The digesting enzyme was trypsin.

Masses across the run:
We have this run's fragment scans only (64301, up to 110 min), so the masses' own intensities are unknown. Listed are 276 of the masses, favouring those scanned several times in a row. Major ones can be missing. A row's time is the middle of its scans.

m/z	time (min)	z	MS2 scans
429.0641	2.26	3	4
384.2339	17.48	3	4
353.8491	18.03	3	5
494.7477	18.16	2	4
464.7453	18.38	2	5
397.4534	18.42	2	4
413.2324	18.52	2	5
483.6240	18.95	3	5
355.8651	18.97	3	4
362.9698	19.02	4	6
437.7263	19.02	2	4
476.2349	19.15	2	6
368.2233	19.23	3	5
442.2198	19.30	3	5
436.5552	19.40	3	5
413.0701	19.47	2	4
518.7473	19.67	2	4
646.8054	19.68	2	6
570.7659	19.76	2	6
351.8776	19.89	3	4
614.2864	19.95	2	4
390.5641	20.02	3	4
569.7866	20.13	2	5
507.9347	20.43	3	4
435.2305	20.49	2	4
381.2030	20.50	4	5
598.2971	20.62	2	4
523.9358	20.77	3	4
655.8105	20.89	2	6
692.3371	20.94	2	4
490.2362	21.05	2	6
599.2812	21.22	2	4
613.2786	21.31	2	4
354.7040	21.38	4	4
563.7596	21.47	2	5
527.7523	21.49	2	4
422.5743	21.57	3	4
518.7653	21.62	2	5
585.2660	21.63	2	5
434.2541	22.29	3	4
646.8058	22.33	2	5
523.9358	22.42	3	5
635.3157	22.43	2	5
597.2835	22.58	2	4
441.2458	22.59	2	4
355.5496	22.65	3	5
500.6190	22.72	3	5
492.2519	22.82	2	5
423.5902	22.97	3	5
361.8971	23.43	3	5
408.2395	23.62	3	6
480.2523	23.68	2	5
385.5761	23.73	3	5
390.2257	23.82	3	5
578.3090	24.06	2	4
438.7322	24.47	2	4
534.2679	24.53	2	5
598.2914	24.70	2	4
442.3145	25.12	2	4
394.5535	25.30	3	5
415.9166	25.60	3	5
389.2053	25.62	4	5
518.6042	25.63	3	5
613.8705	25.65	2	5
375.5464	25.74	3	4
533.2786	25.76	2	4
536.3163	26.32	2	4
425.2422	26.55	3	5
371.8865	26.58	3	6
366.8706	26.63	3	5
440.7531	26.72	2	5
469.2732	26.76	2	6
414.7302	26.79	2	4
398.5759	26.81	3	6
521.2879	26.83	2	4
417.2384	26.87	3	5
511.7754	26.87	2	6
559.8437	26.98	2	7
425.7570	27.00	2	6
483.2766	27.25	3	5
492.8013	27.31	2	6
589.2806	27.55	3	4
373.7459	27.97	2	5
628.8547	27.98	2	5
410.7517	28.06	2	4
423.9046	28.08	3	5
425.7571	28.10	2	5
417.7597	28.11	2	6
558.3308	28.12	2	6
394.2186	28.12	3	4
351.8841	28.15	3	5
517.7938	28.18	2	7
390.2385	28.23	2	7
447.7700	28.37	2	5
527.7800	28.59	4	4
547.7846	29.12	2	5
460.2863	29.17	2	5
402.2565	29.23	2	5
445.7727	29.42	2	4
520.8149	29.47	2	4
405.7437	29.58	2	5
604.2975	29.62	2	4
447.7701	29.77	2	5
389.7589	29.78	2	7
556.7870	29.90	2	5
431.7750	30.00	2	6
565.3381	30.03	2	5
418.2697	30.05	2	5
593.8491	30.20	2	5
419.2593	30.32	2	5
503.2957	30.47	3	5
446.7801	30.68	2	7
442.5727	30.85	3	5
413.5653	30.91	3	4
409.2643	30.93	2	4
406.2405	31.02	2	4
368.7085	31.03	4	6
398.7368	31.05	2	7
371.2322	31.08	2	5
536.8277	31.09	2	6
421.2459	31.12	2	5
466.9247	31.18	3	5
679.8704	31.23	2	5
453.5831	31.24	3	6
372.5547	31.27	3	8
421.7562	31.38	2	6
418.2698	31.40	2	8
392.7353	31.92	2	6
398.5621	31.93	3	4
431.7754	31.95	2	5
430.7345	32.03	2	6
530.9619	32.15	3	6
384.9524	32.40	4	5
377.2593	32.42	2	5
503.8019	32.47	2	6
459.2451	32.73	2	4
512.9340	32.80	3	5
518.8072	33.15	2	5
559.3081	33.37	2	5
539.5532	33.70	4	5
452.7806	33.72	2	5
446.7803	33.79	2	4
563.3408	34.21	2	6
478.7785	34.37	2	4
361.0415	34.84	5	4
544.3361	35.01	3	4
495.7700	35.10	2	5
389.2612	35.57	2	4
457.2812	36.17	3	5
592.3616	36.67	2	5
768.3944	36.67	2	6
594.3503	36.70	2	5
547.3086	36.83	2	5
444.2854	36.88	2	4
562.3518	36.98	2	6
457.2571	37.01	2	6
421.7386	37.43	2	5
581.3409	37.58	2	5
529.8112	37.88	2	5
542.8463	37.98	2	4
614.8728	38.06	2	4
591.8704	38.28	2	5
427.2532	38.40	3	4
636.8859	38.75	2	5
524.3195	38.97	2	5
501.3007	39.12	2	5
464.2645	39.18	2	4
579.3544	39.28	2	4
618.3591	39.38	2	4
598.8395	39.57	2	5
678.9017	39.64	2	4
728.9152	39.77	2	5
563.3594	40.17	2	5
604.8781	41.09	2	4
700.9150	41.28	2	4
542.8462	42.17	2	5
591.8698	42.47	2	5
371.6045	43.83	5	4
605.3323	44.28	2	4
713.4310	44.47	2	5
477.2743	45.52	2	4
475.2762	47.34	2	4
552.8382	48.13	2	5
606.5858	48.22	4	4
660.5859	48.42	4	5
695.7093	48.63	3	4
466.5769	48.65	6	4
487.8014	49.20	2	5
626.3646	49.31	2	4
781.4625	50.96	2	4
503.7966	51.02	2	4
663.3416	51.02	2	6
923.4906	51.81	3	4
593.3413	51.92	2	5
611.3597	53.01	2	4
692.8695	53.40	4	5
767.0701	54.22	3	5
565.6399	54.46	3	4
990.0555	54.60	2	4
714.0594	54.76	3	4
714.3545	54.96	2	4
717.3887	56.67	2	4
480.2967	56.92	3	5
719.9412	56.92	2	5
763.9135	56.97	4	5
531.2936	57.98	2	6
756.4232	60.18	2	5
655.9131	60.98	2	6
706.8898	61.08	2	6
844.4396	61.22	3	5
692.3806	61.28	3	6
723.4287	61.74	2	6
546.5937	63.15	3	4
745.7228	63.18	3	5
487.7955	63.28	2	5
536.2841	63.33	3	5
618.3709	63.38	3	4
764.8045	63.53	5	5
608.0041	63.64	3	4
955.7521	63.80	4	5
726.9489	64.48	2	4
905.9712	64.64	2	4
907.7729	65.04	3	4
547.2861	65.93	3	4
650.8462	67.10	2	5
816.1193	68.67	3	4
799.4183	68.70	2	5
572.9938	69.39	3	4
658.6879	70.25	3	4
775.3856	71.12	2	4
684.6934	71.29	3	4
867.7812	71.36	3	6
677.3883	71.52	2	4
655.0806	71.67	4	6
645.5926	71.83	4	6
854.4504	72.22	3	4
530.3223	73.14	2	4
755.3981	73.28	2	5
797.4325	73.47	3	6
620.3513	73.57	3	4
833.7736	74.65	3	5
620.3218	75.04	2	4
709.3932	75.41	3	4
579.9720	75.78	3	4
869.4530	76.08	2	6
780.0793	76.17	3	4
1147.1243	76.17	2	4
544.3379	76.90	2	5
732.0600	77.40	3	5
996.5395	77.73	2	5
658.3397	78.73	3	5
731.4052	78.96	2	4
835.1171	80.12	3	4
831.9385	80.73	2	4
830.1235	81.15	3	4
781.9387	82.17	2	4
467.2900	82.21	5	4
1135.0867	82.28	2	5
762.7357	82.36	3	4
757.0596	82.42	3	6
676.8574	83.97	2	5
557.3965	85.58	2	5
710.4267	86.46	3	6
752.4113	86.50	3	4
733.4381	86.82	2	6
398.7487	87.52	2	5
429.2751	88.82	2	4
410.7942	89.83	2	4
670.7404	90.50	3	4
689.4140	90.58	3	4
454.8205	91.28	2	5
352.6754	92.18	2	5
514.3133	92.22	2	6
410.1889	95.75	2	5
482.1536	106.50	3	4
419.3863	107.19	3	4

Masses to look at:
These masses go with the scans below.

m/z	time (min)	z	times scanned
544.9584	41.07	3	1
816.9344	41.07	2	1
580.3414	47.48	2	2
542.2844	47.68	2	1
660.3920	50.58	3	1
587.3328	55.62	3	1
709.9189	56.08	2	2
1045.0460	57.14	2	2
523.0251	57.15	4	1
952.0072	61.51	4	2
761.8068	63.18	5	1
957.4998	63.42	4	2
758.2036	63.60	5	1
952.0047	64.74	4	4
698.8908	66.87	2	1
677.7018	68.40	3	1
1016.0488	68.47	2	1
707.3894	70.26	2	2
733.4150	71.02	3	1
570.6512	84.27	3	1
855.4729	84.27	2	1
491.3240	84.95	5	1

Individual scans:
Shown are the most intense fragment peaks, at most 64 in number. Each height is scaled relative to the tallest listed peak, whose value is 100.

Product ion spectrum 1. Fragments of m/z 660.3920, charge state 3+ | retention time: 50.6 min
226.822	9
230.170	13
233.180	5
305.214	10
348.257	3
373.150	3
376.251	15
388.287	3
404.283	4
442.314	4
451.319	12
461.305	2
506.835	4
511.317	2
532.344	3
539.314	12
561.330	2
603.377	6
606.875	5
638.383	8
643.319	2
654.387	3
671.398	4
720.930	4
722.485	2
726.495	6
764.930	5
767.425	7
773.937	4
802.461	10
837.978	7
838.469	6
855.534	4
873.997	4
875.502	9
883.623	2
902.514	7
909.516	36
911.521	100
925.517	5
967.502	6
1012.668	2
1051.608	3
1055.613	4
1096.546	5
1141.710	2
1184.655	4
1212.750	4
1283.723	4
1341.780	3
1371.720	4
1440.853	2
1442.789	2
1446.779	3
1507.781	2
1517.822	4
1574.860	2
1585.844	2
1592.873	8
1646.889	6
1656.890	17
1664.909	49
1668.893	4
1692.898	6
Proposed peptide: [TMTpro]-AYVEAEEK[TMTpro]K[TMTpro]
Confidence: 99%
Alternative assignments: none
Ions assigned:
376.251,b1
451.319,y1
539.314,b2
305.214,tag ion
802.461,y8++
638.383,b3
767.425,b4
838.469,b5
967.502,b6
764.930,b8++
606.875,y5++
1096.546,b7
720.930,y7++
671.398,y6++
442.314,y2++
506.835,y3++
1212.750,y5
1341.780,y6
348.257,a1
654.387,parent-H2O+++
883.623,y2
511.317,a2
1440.853,y7
1012.668,y3
1141.710,y4

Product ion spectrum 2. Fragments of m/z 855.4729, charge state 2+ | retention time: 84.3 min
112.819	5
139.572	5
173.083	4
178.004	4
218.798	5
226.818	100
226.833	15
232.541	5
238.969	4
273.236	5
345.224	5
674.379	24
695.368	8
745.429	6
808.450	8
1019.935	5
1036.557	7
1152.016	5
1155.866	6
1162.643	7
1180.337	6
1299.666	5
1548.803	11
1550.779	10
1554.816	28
Proposed peptide: [TMTpro]-GGEFIIDTVEAVR
Confidence: 90%
Alternative assignments: none
Ions assigned:
674.379,y6
808.450,b5
695.368,b4
1162.643,y10
1036.557,b7
345.224,y3

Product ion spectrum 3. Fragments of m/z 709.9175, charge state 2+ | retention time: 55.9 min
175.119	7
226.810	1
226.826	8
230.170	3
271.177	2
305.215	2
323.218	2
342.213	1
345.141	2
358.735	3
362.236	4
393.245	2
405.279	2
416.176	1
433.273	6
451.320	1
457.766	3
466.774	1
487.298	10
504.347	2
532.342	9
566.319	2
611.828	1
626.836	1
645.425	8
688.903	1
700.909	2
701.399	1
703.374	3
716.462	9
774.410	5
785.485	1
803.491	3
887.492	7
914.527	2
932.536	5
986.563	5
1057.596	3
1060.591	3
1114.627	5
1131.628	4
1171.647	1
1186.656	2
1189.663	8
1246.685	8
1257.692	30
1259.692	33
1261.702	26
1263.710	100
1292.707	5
Proposed peptide: [TMTpro]-GAVLASEQALR
Confidence: 99%
Alternative assignments: none
Ions assigned:
487.298,y4
532.342,b3
716.462,b5
645.425,b4
887.492,y8
175.119,y1
433.273,b2
986.563,y9
932.536,b7
774.410,y7
1131.628,b9
362.236,b1
1057.596,y10
703.374,y6
1060.591,b8
803.491,b6
700.909,parent-H2O++
504.347,a3
305.215,tag ion
271.177,y2-NH3
405.279,a2
914.527,b7-H2O
345.141,SEQ internal
701.399,parent-NH3++
416.176,ASEQ internal
785.485,b6-H2O
342.213,y3-NH3

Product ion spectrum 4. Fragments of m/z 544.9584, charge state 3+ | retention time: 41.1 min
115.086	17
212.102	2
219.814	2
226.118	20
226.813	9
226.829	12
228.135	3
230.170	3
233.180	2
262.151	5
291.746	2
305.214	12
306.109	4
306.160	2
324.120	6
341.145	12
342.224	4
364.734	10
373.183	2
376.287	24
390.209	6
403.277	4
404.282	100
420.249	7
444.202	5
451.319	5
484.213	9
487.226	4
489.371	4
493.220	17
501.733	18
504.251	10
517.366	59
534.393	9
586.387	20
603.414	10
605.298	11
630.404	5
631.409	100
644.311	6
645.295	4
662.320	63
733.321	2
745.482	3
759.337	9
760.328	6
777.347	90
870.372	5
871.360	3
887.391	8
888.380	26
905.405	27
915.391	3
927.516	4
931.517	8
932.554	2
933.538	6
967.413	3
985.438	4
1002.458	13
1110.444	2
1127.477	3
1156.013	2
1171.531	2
Proposed peptide: [TMTpro]-VINPQDGTNQSR
Confidence: 99%
Alternative assignments: none
Ions assigned:
404.282,b1
631.409,b3
777.347,y7
662.320,y6
517.366,b2
905.405,y8
888.380,y8-NH3
376.287,a1
226.118,PQ internal
501.733,y9++
493.220,y9-NH3++
1002.458,y9
341.145,PQD internal
305.214,tag ion
605.298,y5
504.251,y4
603.414,a3
759.337,y7-H2O
887.391,y8-H2O
644.311,y6-H2O
760.328,y7-NH3
390.209,y3
444.202,y8-H2O++
262.151,y2
487.226,y4-NH3
489.371,a2
645.295,y6-NH3
985.438,y9-NH3
228.135,IN internal
373.183,y3-NH3
212.102,NP internal

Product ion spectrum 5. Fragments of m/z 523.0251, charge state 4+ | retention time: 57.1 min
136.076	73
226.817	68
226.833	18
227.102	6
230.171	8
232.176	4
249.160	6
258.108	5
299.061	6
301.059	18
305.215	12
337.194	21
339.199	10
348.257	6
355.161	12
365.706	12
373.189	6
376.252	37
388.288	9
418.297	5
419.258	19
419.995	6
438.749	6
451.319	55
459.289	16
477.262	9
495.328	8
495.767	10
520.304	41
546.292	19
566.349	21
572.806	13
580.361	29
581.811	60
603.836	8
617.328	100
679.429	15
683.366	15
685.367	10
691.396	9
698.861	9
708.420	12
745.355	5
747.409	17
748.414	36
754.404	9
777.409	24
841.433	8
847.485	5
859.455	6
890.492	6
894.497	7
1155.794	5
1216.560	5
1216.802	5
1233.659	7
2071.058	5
Proposed peptide: [TMTpro]-NTYASPEQWQEK[TMTpro]
Confidence: 99%
Alternative assignments: none
Ions assigned:
136.076,immonium Y
451.319,y1
520.304,b2
580.361,y2
419.258,b1
683.366,b3
355.161,PEQ internal
708.420,y3
305.215,tag ion
691.396,y3-NH3
754.404,b4
841.433,b5
894.497,y4
438.749,y4-H2O++

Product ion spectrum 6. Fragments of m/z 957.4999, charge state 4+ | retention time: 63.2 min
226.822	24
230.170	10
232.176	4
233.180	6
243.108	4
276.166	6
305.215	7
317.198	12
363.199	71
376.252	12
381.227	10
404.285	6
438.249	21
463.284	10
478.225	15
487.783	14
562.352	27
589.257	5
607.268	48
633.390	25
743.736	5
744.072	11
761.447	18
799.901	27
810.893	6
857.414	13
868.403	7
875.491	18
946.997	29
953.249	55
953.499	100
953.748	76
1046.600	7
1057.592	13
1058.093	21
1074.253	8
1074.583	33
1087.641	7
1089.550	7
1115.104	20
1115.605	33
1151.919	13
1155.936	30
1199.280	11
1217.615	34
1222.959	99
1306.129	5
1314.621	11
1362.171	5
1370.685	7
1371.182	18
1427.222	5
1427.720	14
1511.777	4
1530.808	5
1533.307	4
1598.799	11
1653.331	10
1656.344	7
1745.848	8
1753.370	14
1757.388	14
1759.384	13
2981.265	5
Proposed peptide: [TMTpro]-ASVAQNVILNETK[TMTpro]DDATGNK[TMTpro]TDEDSTR with a sodium ion in place of a proton (+21.982 Da) (unlocalised)
Confidence: 90%
Alternative assignments: none
Ions assigned:
953.499,parent-NH3++++ iso1
953.748,parent-NH3++++ iso2
363.199,y3
953.249,parent-NH3++++
607.268,y5
1115.605,b15++ iso1
562.352,b3
799.901,y12++
633.390,b4
1058.093,b14++ iso1
1115.104,b15++
1371.182,y19++ iso1
761.447,b5
875.491,b6
478.225,y4
1427.720,y20++ iso1
857.414,y13++
1057.592,b14++
376.252,b1
1598.799,y12
463.284,b2
1074.253,b22+++
1370.685,y19++
1087.641,b8
305.215,tag ion
276.166,y2
1427.222,y20++
1362.171,y19-NH3++
589.257,y5-H2O

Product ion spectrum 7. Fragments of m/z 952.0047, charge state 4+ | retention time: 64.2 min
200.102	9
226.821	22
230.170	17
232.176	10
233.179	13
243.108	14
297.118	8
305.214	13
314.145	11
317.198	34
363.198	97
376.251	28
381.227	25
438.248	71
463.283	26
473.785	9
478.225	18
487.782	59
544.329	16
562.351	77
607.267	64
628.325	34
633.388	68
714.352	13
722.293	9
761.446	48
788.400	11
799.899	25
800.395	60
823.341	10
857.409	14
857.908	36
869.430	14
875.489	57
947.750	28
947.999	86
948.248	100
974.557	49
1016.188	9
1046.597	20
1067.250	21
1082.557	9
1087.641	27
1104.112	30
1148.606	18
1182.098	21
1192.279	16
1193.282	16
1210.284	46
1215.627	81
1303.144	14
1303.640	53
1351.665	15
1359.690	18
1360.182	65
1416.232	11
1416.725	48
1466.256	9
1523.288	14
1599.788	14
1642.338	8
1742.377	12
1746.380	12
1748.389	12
Compared with scan 6, the neutral mass is about 21.98 Da lighter. Shared peaks include scan 6's b5, b6, b8, y3, y4, y5, y12++ and y13++. Moved by the same mass, divided by the ion's charge: scan 6's b14++ to 1046.597, b15++ to 1104.112, y19++ to 1359.690, y20++ to 1416.232.
Proposed peptide: [TMTpro]-ASVAQNVILNETK[TMTpro]DDATGNK[TMTpro]TDEDSTR
Confidence: 99%
Alternative assignments: none
Ions assigned:
948.248,parent-NH3++++ iso2
363.198,y3
947.999,parent-NH3++++ iso1
562.351,b3
633.388,b4
607.267,y5
875.489,b6
974.557,b7
761.446,b5
628.325,y8++
1104.112,b15++
947.750,parent-NH3++++
376.251,b1
1087.641,b8
463.283,b2
799.899,y12++
1046.597,b14++
478.225,y4
1359.690,y19++
1351.665,y9-H2O
243.108,QN internal
857.409,y13++
1303.144,y18++
305.214,tag ion
1416.232,y20++
314.145,AQN internal
823.341,y7
722.293,y6
200.102,AQ internal

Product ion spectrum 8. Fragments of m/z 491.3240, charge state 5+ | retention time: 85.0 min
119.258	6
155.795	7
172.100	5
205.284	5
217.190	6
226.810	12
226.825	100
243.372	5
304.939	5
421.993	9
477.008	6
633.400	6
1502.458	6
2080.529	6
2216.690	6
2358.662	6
Proposed peptide: unassigned

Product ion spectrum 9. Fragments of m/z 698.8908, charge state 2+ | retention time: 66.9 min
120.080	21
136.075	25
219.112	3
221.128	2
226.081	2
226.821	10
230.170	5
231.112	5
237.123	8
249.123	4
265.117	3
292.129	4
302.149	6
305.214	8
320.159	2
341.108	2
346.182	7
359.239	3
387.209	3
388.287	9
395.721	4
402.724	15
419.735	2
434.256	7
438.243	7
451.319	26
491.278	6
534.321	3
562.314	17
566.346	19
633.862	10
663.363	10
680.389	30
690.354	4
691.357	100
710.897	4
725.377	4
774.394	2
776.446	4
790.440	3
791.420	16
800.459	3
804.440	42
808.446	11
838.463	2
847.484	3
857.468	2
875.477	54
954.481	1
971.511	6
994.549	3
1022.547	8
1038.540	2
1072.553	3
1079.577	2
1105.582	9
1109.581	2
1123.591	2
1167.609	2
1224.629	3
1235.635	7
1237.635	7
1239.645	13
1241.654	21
Proposed peptide: [TMTpro]-YEQLAEAIR
Confidence: 90%
Alternative assignments: none
Ions assigned:
136.075,immonium Y
305.214,tag ion
725.377,b3
359.239,y3
800.459,y7
838.463,b4
1038.540,b6
1109.581,b7
Probable co-eluting peptide: [TMTpro]-EGAELAFTYQNDK[TMTpro] (3+), giving y1 451.319, b2 491.278, b3 562.314, y2 566.346, y3 680.389, b4 691.357, b5 804.440, y4 808.446, b6 875.477, y5 971.511, b7 1022.547, y6 1072.553, b8 1123.591

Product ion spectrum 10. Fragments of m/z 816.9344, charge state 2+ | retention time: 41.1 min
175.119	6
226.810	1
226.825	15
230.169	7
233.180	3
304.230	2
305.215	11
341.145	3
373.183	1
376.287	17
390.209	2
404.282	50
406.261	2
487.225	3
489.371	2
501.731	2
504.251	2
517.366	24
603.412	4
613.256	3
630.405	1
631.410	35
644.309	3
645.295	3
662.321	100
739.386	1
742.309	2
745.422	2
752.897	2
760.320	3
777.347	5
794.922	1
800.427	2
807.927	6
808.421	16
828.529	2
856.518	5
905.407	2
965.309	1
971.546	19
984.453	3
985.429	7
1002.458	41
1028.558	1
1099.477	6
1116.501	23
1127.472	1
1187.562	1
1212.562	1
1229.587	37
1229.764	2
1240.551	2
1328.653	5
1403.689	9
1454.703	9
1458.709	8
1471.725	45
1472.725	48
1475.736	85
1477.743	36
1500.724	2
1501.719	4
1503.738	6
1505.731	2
The same neutral mass as scan 4, at another charge and at about the same time. The peaks in common include that scan's b3, y3, y4, y6, y7, y8, y9 and y9++.
Proposed peptide: [TMTpro]-VINPQDGTNQSR
Confidence: 99%
Alternative assignments: none
Ions assigned:
662.321,y6
404.282,b1
1002.458,y9
1229.587,y11
631.410,b3
517.366,b2
1116.501,y10
971.546,b6
376.287,a1
808.421,parent-NH3++
305.215,tag ion
985.429,y9-NH3
175.119,y1
807.927,parent-H2O++
1099.477,y10-NH3
777.347,y7
856.518,b5
603.412,a3
487.225,y4-NH3
644.309,y6-H2O
760.320,y7-NH3
341.145,PQD internal
645.295,y6-NH3
984.453,y9-H2O
613.256,PQDGTN internal
489.371,a2
501.731,y9++
390.209,y3
905.407,y8
504.251,y4
828.529,a5
373.183,y3-NH3
1028.558,b7
1212.562,y11-NH3

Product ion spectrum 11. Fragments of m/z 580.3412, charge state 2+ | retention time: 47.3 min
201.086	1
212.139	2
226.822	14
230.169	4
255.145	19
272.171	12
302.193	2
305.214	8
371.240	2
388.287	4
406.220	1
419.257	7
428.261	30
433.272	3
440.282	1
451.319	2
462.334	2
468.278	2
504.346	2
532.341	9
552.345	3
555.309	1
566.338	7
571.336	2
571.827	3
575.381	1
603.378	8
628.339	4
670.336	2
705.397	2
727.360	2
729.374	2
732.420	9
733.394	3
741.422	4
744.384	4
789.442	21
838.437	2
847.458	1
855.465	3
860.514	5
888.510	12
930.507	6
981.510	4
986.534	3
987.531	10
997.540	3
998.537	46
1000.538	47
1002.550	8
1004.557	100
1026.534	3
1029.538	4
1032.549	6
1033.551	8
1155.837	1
Proposed peptide: [TMTpro]-NLAEGVPR
Confidence: 99%
Alternative assignments: none
Ions assigned:
428.261,y4
789.442,b5
255.145,y2-NH3
272.171,y2
888.510,b6
532.341,b2
732.420,b4
305.214,tag ion
603.378,b3
419.257,b1
860.514,a6
628.339,y6
741.422,y7
571.827,parent-NH3++
504.346,a2
571.336,parent-H2O++
371.240,y3
575.381,a3

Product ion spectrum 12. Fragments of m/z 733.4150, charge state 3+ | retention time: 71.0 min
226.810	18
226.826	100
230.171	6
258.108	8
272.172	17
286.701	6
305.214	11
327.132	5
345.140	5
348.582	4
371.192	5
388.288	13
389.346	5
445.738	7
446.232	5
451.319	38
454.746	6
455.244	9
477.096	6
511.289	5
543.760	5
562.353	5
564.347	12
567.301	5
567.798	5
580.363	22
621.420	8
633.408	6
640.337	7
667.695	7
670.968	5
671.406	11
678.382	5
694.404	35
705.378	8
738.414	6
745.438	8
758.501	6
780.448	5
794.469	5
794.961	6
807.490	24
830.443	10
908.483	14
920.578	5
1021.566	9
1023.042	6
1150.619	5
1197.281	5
Proposed peptide: MK[TMTpro]NTELEQLINEK[TMTpro]
Confidence: 99%
Alternative assignments: none
Ions assigned:
451.319,y1
694.404,y3
807.490,y4
580.363,y2
908.483,b5
564.347,b2
305.214,tag ion
1021.566,b6
445.738,b5-H2O++
454.746,b5++
446.232,b5-NH3++
567.798,b7-NH3++ iso1
345.140,NTE internal
567.301,b7-NH3++
511.289,b6++
562.353,y2-H2O
371.192,LEQ internal
678.382,b3
920.578,y5
1150.619,b7
327.132,NTE-H2O internal

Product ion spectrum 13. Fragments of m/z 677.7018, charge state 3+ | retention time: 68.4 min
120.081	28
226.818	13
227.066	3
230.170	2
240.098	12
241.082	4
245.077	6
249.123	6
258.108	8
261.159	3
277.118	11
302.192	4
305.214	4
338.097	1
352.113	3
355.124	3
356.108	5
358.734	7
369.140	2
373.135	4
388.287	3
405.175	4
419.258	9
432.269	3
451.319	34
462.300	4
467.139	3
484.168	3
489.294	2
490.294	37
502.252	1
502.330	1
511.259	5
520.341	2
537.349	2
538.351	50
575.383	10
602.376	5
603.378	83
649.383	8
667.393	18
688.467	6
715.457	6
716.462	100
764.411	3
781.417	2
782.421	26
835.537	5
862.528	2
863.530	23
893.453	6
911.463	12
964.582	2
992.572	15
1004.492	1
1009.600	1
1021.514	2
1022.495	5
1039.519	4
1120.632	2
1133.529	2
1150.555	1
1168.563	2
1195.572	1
Proposed peptide: [TMTpro]-NALLFEQEDESK[TMTpro]
Confidence: 99%
Alternative assignments: none
Ions assigned:
716.462,b4
603.378,b3
538.351,y2
490.294,b2
451.319,y1
120.081,immonium F
782.421,y4
863.530,b5
667.393,y3
992.572,b6
240.098,EQ-H2O internal
911.463,y5
277.118,FE internal
575.383,a3
419.258,b1
649.383,y3-H2O
258.108,EQ internal
249.123,FE-CO internal
893.453,y5-H2O
688.467,a4
245.077,ED internal
511.259,y6-H2O++
835.537,a5
1022.495,y6-NH3
305.214,tag ion
405.175,FEQ internal
373.135,QED internal
462.300,a2
1039.519,y6
355.124,QED-H2O internal
227.066,ED-H2O internal
764.411,y4-H2O
261.159,LF internal
1168.563,y7
520.341,y2-H2O
964.582,a6
1120.632,b7
1021.514,y6-H2O
1150.555,y7-H2O

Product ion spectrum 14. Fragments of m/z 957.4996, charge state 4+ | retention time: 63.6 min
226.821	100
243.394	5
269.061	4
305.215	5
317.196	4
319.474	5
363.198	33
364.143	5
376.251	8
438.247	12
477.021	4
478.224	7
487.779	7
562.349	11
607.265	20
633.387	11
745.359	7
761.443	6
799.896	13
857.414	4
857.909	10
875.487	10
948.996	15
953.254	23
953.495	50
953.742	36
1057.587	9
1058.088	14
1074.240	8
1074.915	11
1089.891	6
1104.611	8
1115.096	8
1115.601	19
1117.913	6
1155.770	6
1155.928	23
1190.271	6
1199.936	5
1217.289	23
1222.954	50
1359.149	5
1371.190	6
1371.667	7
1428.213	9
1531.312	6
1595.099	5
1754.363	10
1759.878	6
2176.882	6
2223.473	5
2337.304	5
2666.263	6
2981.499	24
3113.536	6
Proposed peptide: [TMTpro]-ASVAQNVILNETK[TMTpro]DDATGNK[TMTpro]TDEDSTR with a sodium ion in place of a proton (+21.982 Da); the site is not settled
Confidence: 40%
Alternative assignments: other (60%)
Ions assigned:
363.198,y3
607.265,y5
1115.601,b15++ iso1
1058.088,b14++ iso1
799.896,y12++
562.349,b3
633.387,b4
875.487,b6
1057.587,b14++
1074.240,b22+++
1115.096,b15++
376.251,b1
478.224,y4
761.443,b5
305.215,tag ion
857.414,y13++

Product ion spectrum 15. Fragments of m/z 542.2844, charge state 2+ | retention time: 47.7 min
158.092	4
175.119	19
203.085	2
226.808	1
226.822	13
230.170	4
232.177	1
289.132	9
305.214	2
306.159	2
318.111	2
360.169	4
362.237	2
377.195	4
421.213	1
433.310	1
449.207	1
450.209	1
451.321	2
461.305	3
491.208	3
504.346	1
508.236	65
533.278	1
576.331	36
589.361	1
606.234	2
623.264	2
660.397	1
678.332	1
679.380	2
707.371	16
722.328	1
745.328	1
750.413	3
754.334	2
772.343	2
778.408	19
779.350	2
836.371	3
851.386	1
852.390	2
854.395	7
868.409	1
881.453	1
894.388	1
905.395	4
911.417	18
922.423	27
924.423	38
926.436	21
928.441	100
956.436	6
Proposed peptide: [TMTpro]-GVDMAMR
Confidence: 99%
Alternative assignments: none
Ions assigned:
508.236,y4
576.331,b3
778.408,b5
175.119,y1
707.371,b4
289.132,y2-NH3
360.169,y3-NH3
377.195,y3
158.092,y1-NH3
461.305,b2
750.413,a5
491.208,y4-NH3
203.085,MA internal
606.234,y5-NH3
362.237,b1
306.159,y2
305.214,tag ion
318.111,DMA internal
623.264,y5
679.380,a4
533.278,parent-H2O++
433.310,a2
722.328,y6

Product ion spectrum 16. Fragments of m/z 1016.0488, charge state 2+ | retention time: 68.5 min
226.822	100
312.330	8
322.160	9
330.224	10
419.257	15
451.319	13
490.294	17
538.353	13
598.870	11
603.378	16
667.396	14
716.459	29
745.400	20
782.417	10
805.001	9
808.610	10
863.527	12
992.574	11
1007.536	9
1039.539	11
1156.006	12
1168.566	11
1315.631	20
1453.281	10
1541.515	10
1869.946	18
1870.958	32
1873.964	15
Same neutral mass as scan 13, at another charge and at about the same time. Shared peaks include that scan's b4, b5, b6, y1, y2, y3, y4 and y7.
Proposed peptide: [TMTpro]-NALLFEQEDESK[TMTpro]
Confidence: 99%
Alternative assignments: none
Ions assigned:
716.459,b4
1315.631,y8
490.294,b2
603.378,b3
419.257,b1
667.396,y3
451.319,y1
538.353,y2
863.527,b5
992.574,b6
1168.566,y7
782.417,y4
1007.536,parent-NH3++

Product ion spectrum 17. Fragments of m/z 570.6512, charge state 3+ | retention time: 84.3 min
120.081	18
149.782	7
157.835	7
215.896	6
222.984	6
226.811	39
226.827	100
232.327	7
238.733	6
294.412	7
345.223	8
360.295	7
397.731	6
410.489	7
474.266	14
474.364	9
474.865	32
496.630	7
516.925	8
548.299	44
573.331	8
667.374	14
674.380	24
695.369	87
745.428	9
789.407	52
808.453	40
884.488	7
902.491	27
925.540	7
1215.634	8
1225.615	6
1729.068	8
Same neutral mass as scan 2, in a different charge state and at about the same time. Shared peaks include that scan's b4, b5, y3 and y6.
Proposed peptide: [TMTpro]-GGEFIIDTVEAVR
Confidence: 99%
Alternative assignments: none
Ions assigned:
695.369,b4
789.407,y7
548.299,b3
808.453,b5
902.491,y8
674.380,y6
120.081,immonium F
474.266,y4
667.374,a4
345.223,y3
573.331,y5
884.488,y8-H2O

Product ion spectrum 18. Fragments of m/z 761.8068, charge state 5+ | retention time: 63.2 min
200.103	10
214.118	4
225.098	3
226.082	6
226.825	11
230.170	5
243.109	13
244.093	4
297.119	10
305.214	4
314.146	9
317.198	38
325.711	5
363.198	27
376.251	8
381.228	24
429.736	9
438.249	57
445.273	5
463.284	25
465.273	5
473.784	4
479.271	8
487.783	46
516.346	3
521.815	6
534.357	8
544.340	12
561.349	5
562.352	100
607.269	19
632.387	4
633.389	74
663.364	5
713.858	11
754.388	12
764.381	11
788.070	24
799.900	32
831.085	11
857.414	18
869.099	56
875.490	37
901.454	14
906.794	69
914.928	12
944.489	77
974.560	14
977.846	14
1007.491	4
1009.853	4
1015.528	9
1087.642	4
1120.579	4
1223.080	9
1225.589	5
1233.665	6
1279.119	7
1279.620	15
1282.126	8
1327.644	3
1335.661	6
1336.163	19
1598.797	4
The same neutral mass as scan 7, in a different charge state. Shared peaks include scan 7's b4, b6, b7, b8, y3, y5, y12++ and y13++.
Proposed peptide: [TMTpro]-ASVAQNVILNETK[TMTpro]DDATGNK[TMTpro]TDEDSTR
Confidence: 99%
Alternative assignments: none
Ions assigned:
562.352,b3
944.489,y20+++
633.389,b4
906.794,y19+++
869.099,y18+++
875.490,b6
799.900,y12++
363.198,y3
463.284,b2
788.070,y16+++
607.269,y5
857.414,y13++
974.560,b7
243.109,QN internal
754.388,y15+++
544.340,b3-H2O
914.928,y14++
831.085,y17+++
764.381,y11++
713.858,y10++
200.103,AQ internal
314.146,AQN internal
1015.528,y22+++
376.251,b1
534.357,a3
226.082,NE-H2O internal
445.273,b2-H2O
663.364,K[TMTpro]DD internal
305.214,tag ion
214.118,NV internal
244.093,NE internal
1598.797,y12
1087.642,b8

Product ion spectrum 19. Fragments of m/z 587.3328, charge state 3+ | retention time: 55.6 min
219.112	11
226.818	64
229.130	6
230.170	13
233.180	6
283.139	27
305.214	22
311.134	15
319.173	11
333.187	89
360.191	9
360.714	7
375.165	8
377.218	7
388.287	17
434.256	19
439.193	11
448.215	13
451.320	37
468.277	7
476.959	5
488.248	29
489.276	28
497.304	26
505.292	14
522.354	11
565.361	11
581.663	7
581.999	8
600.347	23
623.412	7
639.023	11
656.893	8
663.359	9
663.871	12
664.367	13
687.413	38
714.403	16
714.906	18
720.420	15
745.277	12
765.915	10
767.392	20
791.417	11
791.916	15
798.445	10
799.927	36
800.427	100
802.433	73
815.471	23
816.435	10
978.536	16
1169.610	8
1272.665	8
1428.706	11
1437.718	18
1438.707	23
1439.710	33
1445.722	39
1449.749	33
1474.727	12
Proposed peptide: [TMTpro]-EAFDK[TMTpro]IDSAR
Confidence: 99%
Alternative assignments: none
Ions assigned:
333.187,y3
497.304,y6++
600.347,b5++
305.214,tag ion
767.392,b4
434.256,b1
714.906,b7++ iso1
714.403,b7++
505.292,b2
448.215,y4
663.871,y9++
581.999,parent-NH3+++ iso1
656.893,b6++
581.663,parent-NH3+++
229.130,y2-NH3

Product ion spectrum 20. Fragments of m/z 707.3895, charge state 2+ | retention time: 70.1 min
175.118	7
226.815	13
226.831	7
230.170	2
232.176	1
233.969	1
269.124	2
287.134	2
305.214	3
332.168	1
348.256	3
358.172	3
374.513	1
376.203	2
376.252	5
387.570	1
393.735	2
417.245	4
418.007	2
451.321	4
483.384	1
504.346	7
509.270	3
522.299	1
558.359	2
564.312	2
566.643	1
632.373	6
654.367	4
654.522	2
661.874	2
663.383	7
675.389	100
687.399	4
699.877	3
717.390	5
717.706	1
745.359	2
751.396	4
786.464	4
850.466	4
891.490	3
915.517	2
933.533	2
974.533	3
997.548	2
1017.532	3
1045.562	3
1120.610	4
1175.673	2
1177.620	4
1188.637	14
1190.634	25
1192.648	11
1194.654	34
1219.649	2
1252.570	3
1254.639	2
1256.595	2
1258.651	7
Proposed peptide: [TMTpro]-AM[Oxidation]VEVFLER
Confidence: 90%
Alternative assignments: none
Ions assigned:
675.389,parent-CH4SO++
175.118,y1
663.383,y5
376.252,b1
850.466,b5
687.399,b4-CH4SO
751.396,b4
786.464,b5-CH4SO
417.245,y3
974.533,y8-CH4SO
891.490,y7
305.214,tag ion
348.256,a1
933.533,b6-CH4SO
558.359,b3-CH4SO
287.134,y2-NH3
564.312,y4

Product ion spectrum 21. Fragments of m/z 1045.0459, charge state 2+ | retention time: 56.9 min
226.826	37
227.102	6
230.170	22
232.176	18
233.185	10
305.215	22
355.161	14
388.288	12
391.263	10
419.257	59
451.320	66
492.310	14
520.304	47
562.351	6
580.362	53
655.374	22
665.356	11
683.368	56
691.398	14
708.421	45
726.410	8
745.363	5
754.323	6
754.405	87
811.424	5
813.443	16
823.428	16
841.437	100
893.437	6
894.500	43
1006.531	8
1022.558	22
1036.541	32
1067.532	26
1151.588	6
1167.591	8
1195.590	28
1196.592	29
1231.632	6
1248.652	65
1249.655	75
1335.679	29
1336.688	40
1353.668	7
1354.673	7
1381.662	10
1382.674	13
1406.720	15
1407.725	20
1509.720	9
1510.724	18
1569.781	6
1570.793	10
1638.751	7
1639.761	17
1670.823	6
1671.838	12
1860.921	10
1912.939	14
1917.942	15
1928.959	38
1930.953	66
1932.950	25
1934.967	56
Same neutral mass as scan 5, at another charge and at about the same time. The peaks in common include scan 5's b2, b3, b4, b5, y1, y2, y3 and y4.
Proposed peptide: [TMTpro]-NTYASPEQWQEK[TMTpro]
Confidence: 99%
Alternative assignments: none
Ions assigned:
841.437,b5
754.405,b4
1249.655,y7 iso1
451.320,y1
1248.652,y7
419.257,b1
683.368,b3
580.362,y2
520.304,b2
708.421,y3
894.500,y4
1336.688,y8 iso1
1036.541,parent-NH3++
1196.592,b8 iso1
1335.679,y8
1195.590,b8
1067.532,b7
655.374,a3
1022.558,y5
305.215,tag ion
1407.725,y9 iso1
813.443,a5
823.428,b5-H2O
1406.720,y9
691.398,y3-NH3
355.161,PEQ internal
492.310,a2
1382.674,b9 iso1
665.356,b3-H2O
1381.662,b9
391.263,a1
1509.720,b10
726.410,a4
1167.591,a8
1354.673,a9 iso1
1353.668,a9
1231.632,y7-NH3
562.351,y2-H2O
227.102,PE internal
1569.781,y10
1670.823,y11

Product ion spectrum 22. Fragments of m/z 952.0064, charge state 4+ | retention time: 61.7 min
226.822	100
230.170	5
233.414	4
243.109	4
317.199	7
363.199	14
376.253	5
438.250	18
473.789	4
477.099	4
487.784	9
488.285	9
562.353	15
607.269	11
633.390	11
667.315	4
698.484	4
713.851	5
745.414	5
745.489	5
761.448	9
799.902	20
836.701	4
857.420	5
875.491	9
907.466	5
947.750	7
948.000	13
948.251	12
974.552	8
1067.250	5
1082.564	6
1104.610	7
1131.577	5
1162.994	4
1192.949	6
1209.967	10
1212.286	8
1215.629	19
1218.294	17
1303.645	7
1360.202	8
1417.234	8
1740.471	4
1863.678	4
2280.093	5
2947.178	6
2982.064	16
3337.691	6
The same neutral mass as scan 18, at another charge. Shared peaks include that scan's b3, b4, b6, b7, y3, y5, y12++ and y13++.
Proposed peptide: [TMTpro]-ASVAQNVILNETK[TMTpro]DDATGNK[TMTpro]TDEDSTR
Confidence: 90%
Alternative assignments: none
Ions assigned:
799.902,y12++
562.353,b3
363.199,y3
948.000,parent-NH3++++ iso1
948.251,parent-NH3++++ iso2
633.390,b4
607.269,y5
761.448,b5
875.491,b6
974.552,b7
947.750,parent-NH3++++
857.420,y13++
376.253,b1

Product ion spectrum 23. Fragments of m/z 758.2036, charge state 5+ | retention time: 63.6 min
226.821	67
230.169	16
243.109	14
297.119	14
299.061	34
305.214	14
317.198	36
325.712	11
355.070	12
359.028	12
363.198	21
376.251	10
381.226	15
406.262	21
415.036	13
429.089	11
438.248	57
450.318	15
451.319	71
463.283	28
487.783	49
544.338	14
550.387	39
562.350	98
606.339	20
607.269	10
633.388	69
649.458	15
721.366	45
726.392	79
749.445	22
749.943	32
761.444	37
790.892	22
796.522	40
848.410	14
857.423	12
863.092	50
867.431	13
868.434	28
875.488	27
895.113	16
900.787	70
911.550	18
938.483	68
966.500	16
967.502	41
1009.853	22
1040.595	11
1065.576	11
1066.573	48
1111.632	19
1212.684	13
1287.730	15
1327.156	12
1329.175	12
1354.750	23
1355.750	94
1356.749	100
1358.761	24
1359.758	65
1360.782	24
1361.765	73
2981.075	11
Proposed peptide: [TMTpro]-ASVAQNVILNETK[TMTpro]DDATGNK[TMTpro]TD[Dehydrated]EDSTR
Confidence: 30%
Alternative assignments: [TMTpro]-ASVAQNVILNETK[TMTpro]DDAT[Dehydrated]GNK[TMTpro]TDEDSTR (25%); [TMTpro]-ASVAQNVILNETK[TMTpro]DDATGNK[TMTpro]T[Dehydrated]DEDSTR (25%); other (20%)
Ions assigned (best match):
562.350,b3
900.787,y19+++
633.388,b4
938.483,y20+++
863.092,y18+++
761.444,b5
463.283,b2
875.488,b6
790.892,y12++
363.198,y3
305.214,tag ion
848.410,y13++
544.338,b3-H2O
607.269,y5
376.251,b1

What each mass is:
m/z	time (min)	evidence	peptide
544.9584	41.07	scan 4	[TMTpro]-VINPQDGTNQSR
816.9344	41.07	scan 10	[TMTpro]-VINPQDGTNQSR
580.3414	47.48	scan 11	[TMTpro]-NLAEGVPR
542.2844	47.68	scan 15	[TMTpro]-GVDMAMR
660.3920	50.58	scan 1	[TMTpro]-AYVEAEEK[TMTpro]K[TMTpro]
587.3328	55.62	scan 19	[TMTpro]-EAFDK[TMTpro]IDSAR
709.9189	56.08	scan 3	[TMTpro]-GAVLASEQALR
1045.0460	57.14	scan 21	[TMTpro]-NTYASPEQWQEK[TMTpro]
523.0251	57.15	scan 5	[TMTpro]-NTYASPEQWQEK[TMTpro]
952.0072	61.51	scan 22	[TMTpro]-ASVAQNVILNETK[TMTpro]DDATGNK[TMTpro]TDEDSTR
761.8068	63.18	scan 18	[TMTpro]-ASVAQNVILNETK[TMTpro]DDATGNK[TMTpro]TDEDSTR
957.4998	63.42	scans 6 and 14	[TMTpro]-ASVAQNVILNETK[TMTpro]DDATGNK[TMTpro]TDEDSTR, carrying a sodium ion in place of a proton (+21.982 Da) at an undetermined site
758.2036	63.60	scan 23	[TMTpro]-ASVAQNVILNETK[TMTpro]DDATGNK[TMTpro]TD[Dehydrated]EDSTR (only a guess)
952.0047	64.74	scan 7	[TMTpro]-ASVAQNVILNETK[TMTpro]DDATGNK[TMTpro]TDEDSTR
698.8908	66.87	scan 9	[TMTpro]-YEQLAEAIR
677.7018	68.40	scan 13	[TMTpro]-NALLFEQEDESK[TMTpro]
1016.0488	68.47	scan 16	[TMTpro]-NALLFEQEDESK[TMTpro]
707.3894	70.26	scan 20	[TMTpro]-AM[Oxidation]VEVFLER
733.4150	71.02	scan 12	MK[TMTpro]NTELEQLINEK[TMTpro]
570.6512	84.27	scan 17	[TMTpro]-GGEFIIDTVEAVR
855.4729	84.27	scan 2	[TMTpro]-GGEFIIDTVEAVR
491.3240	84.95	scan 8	unassigned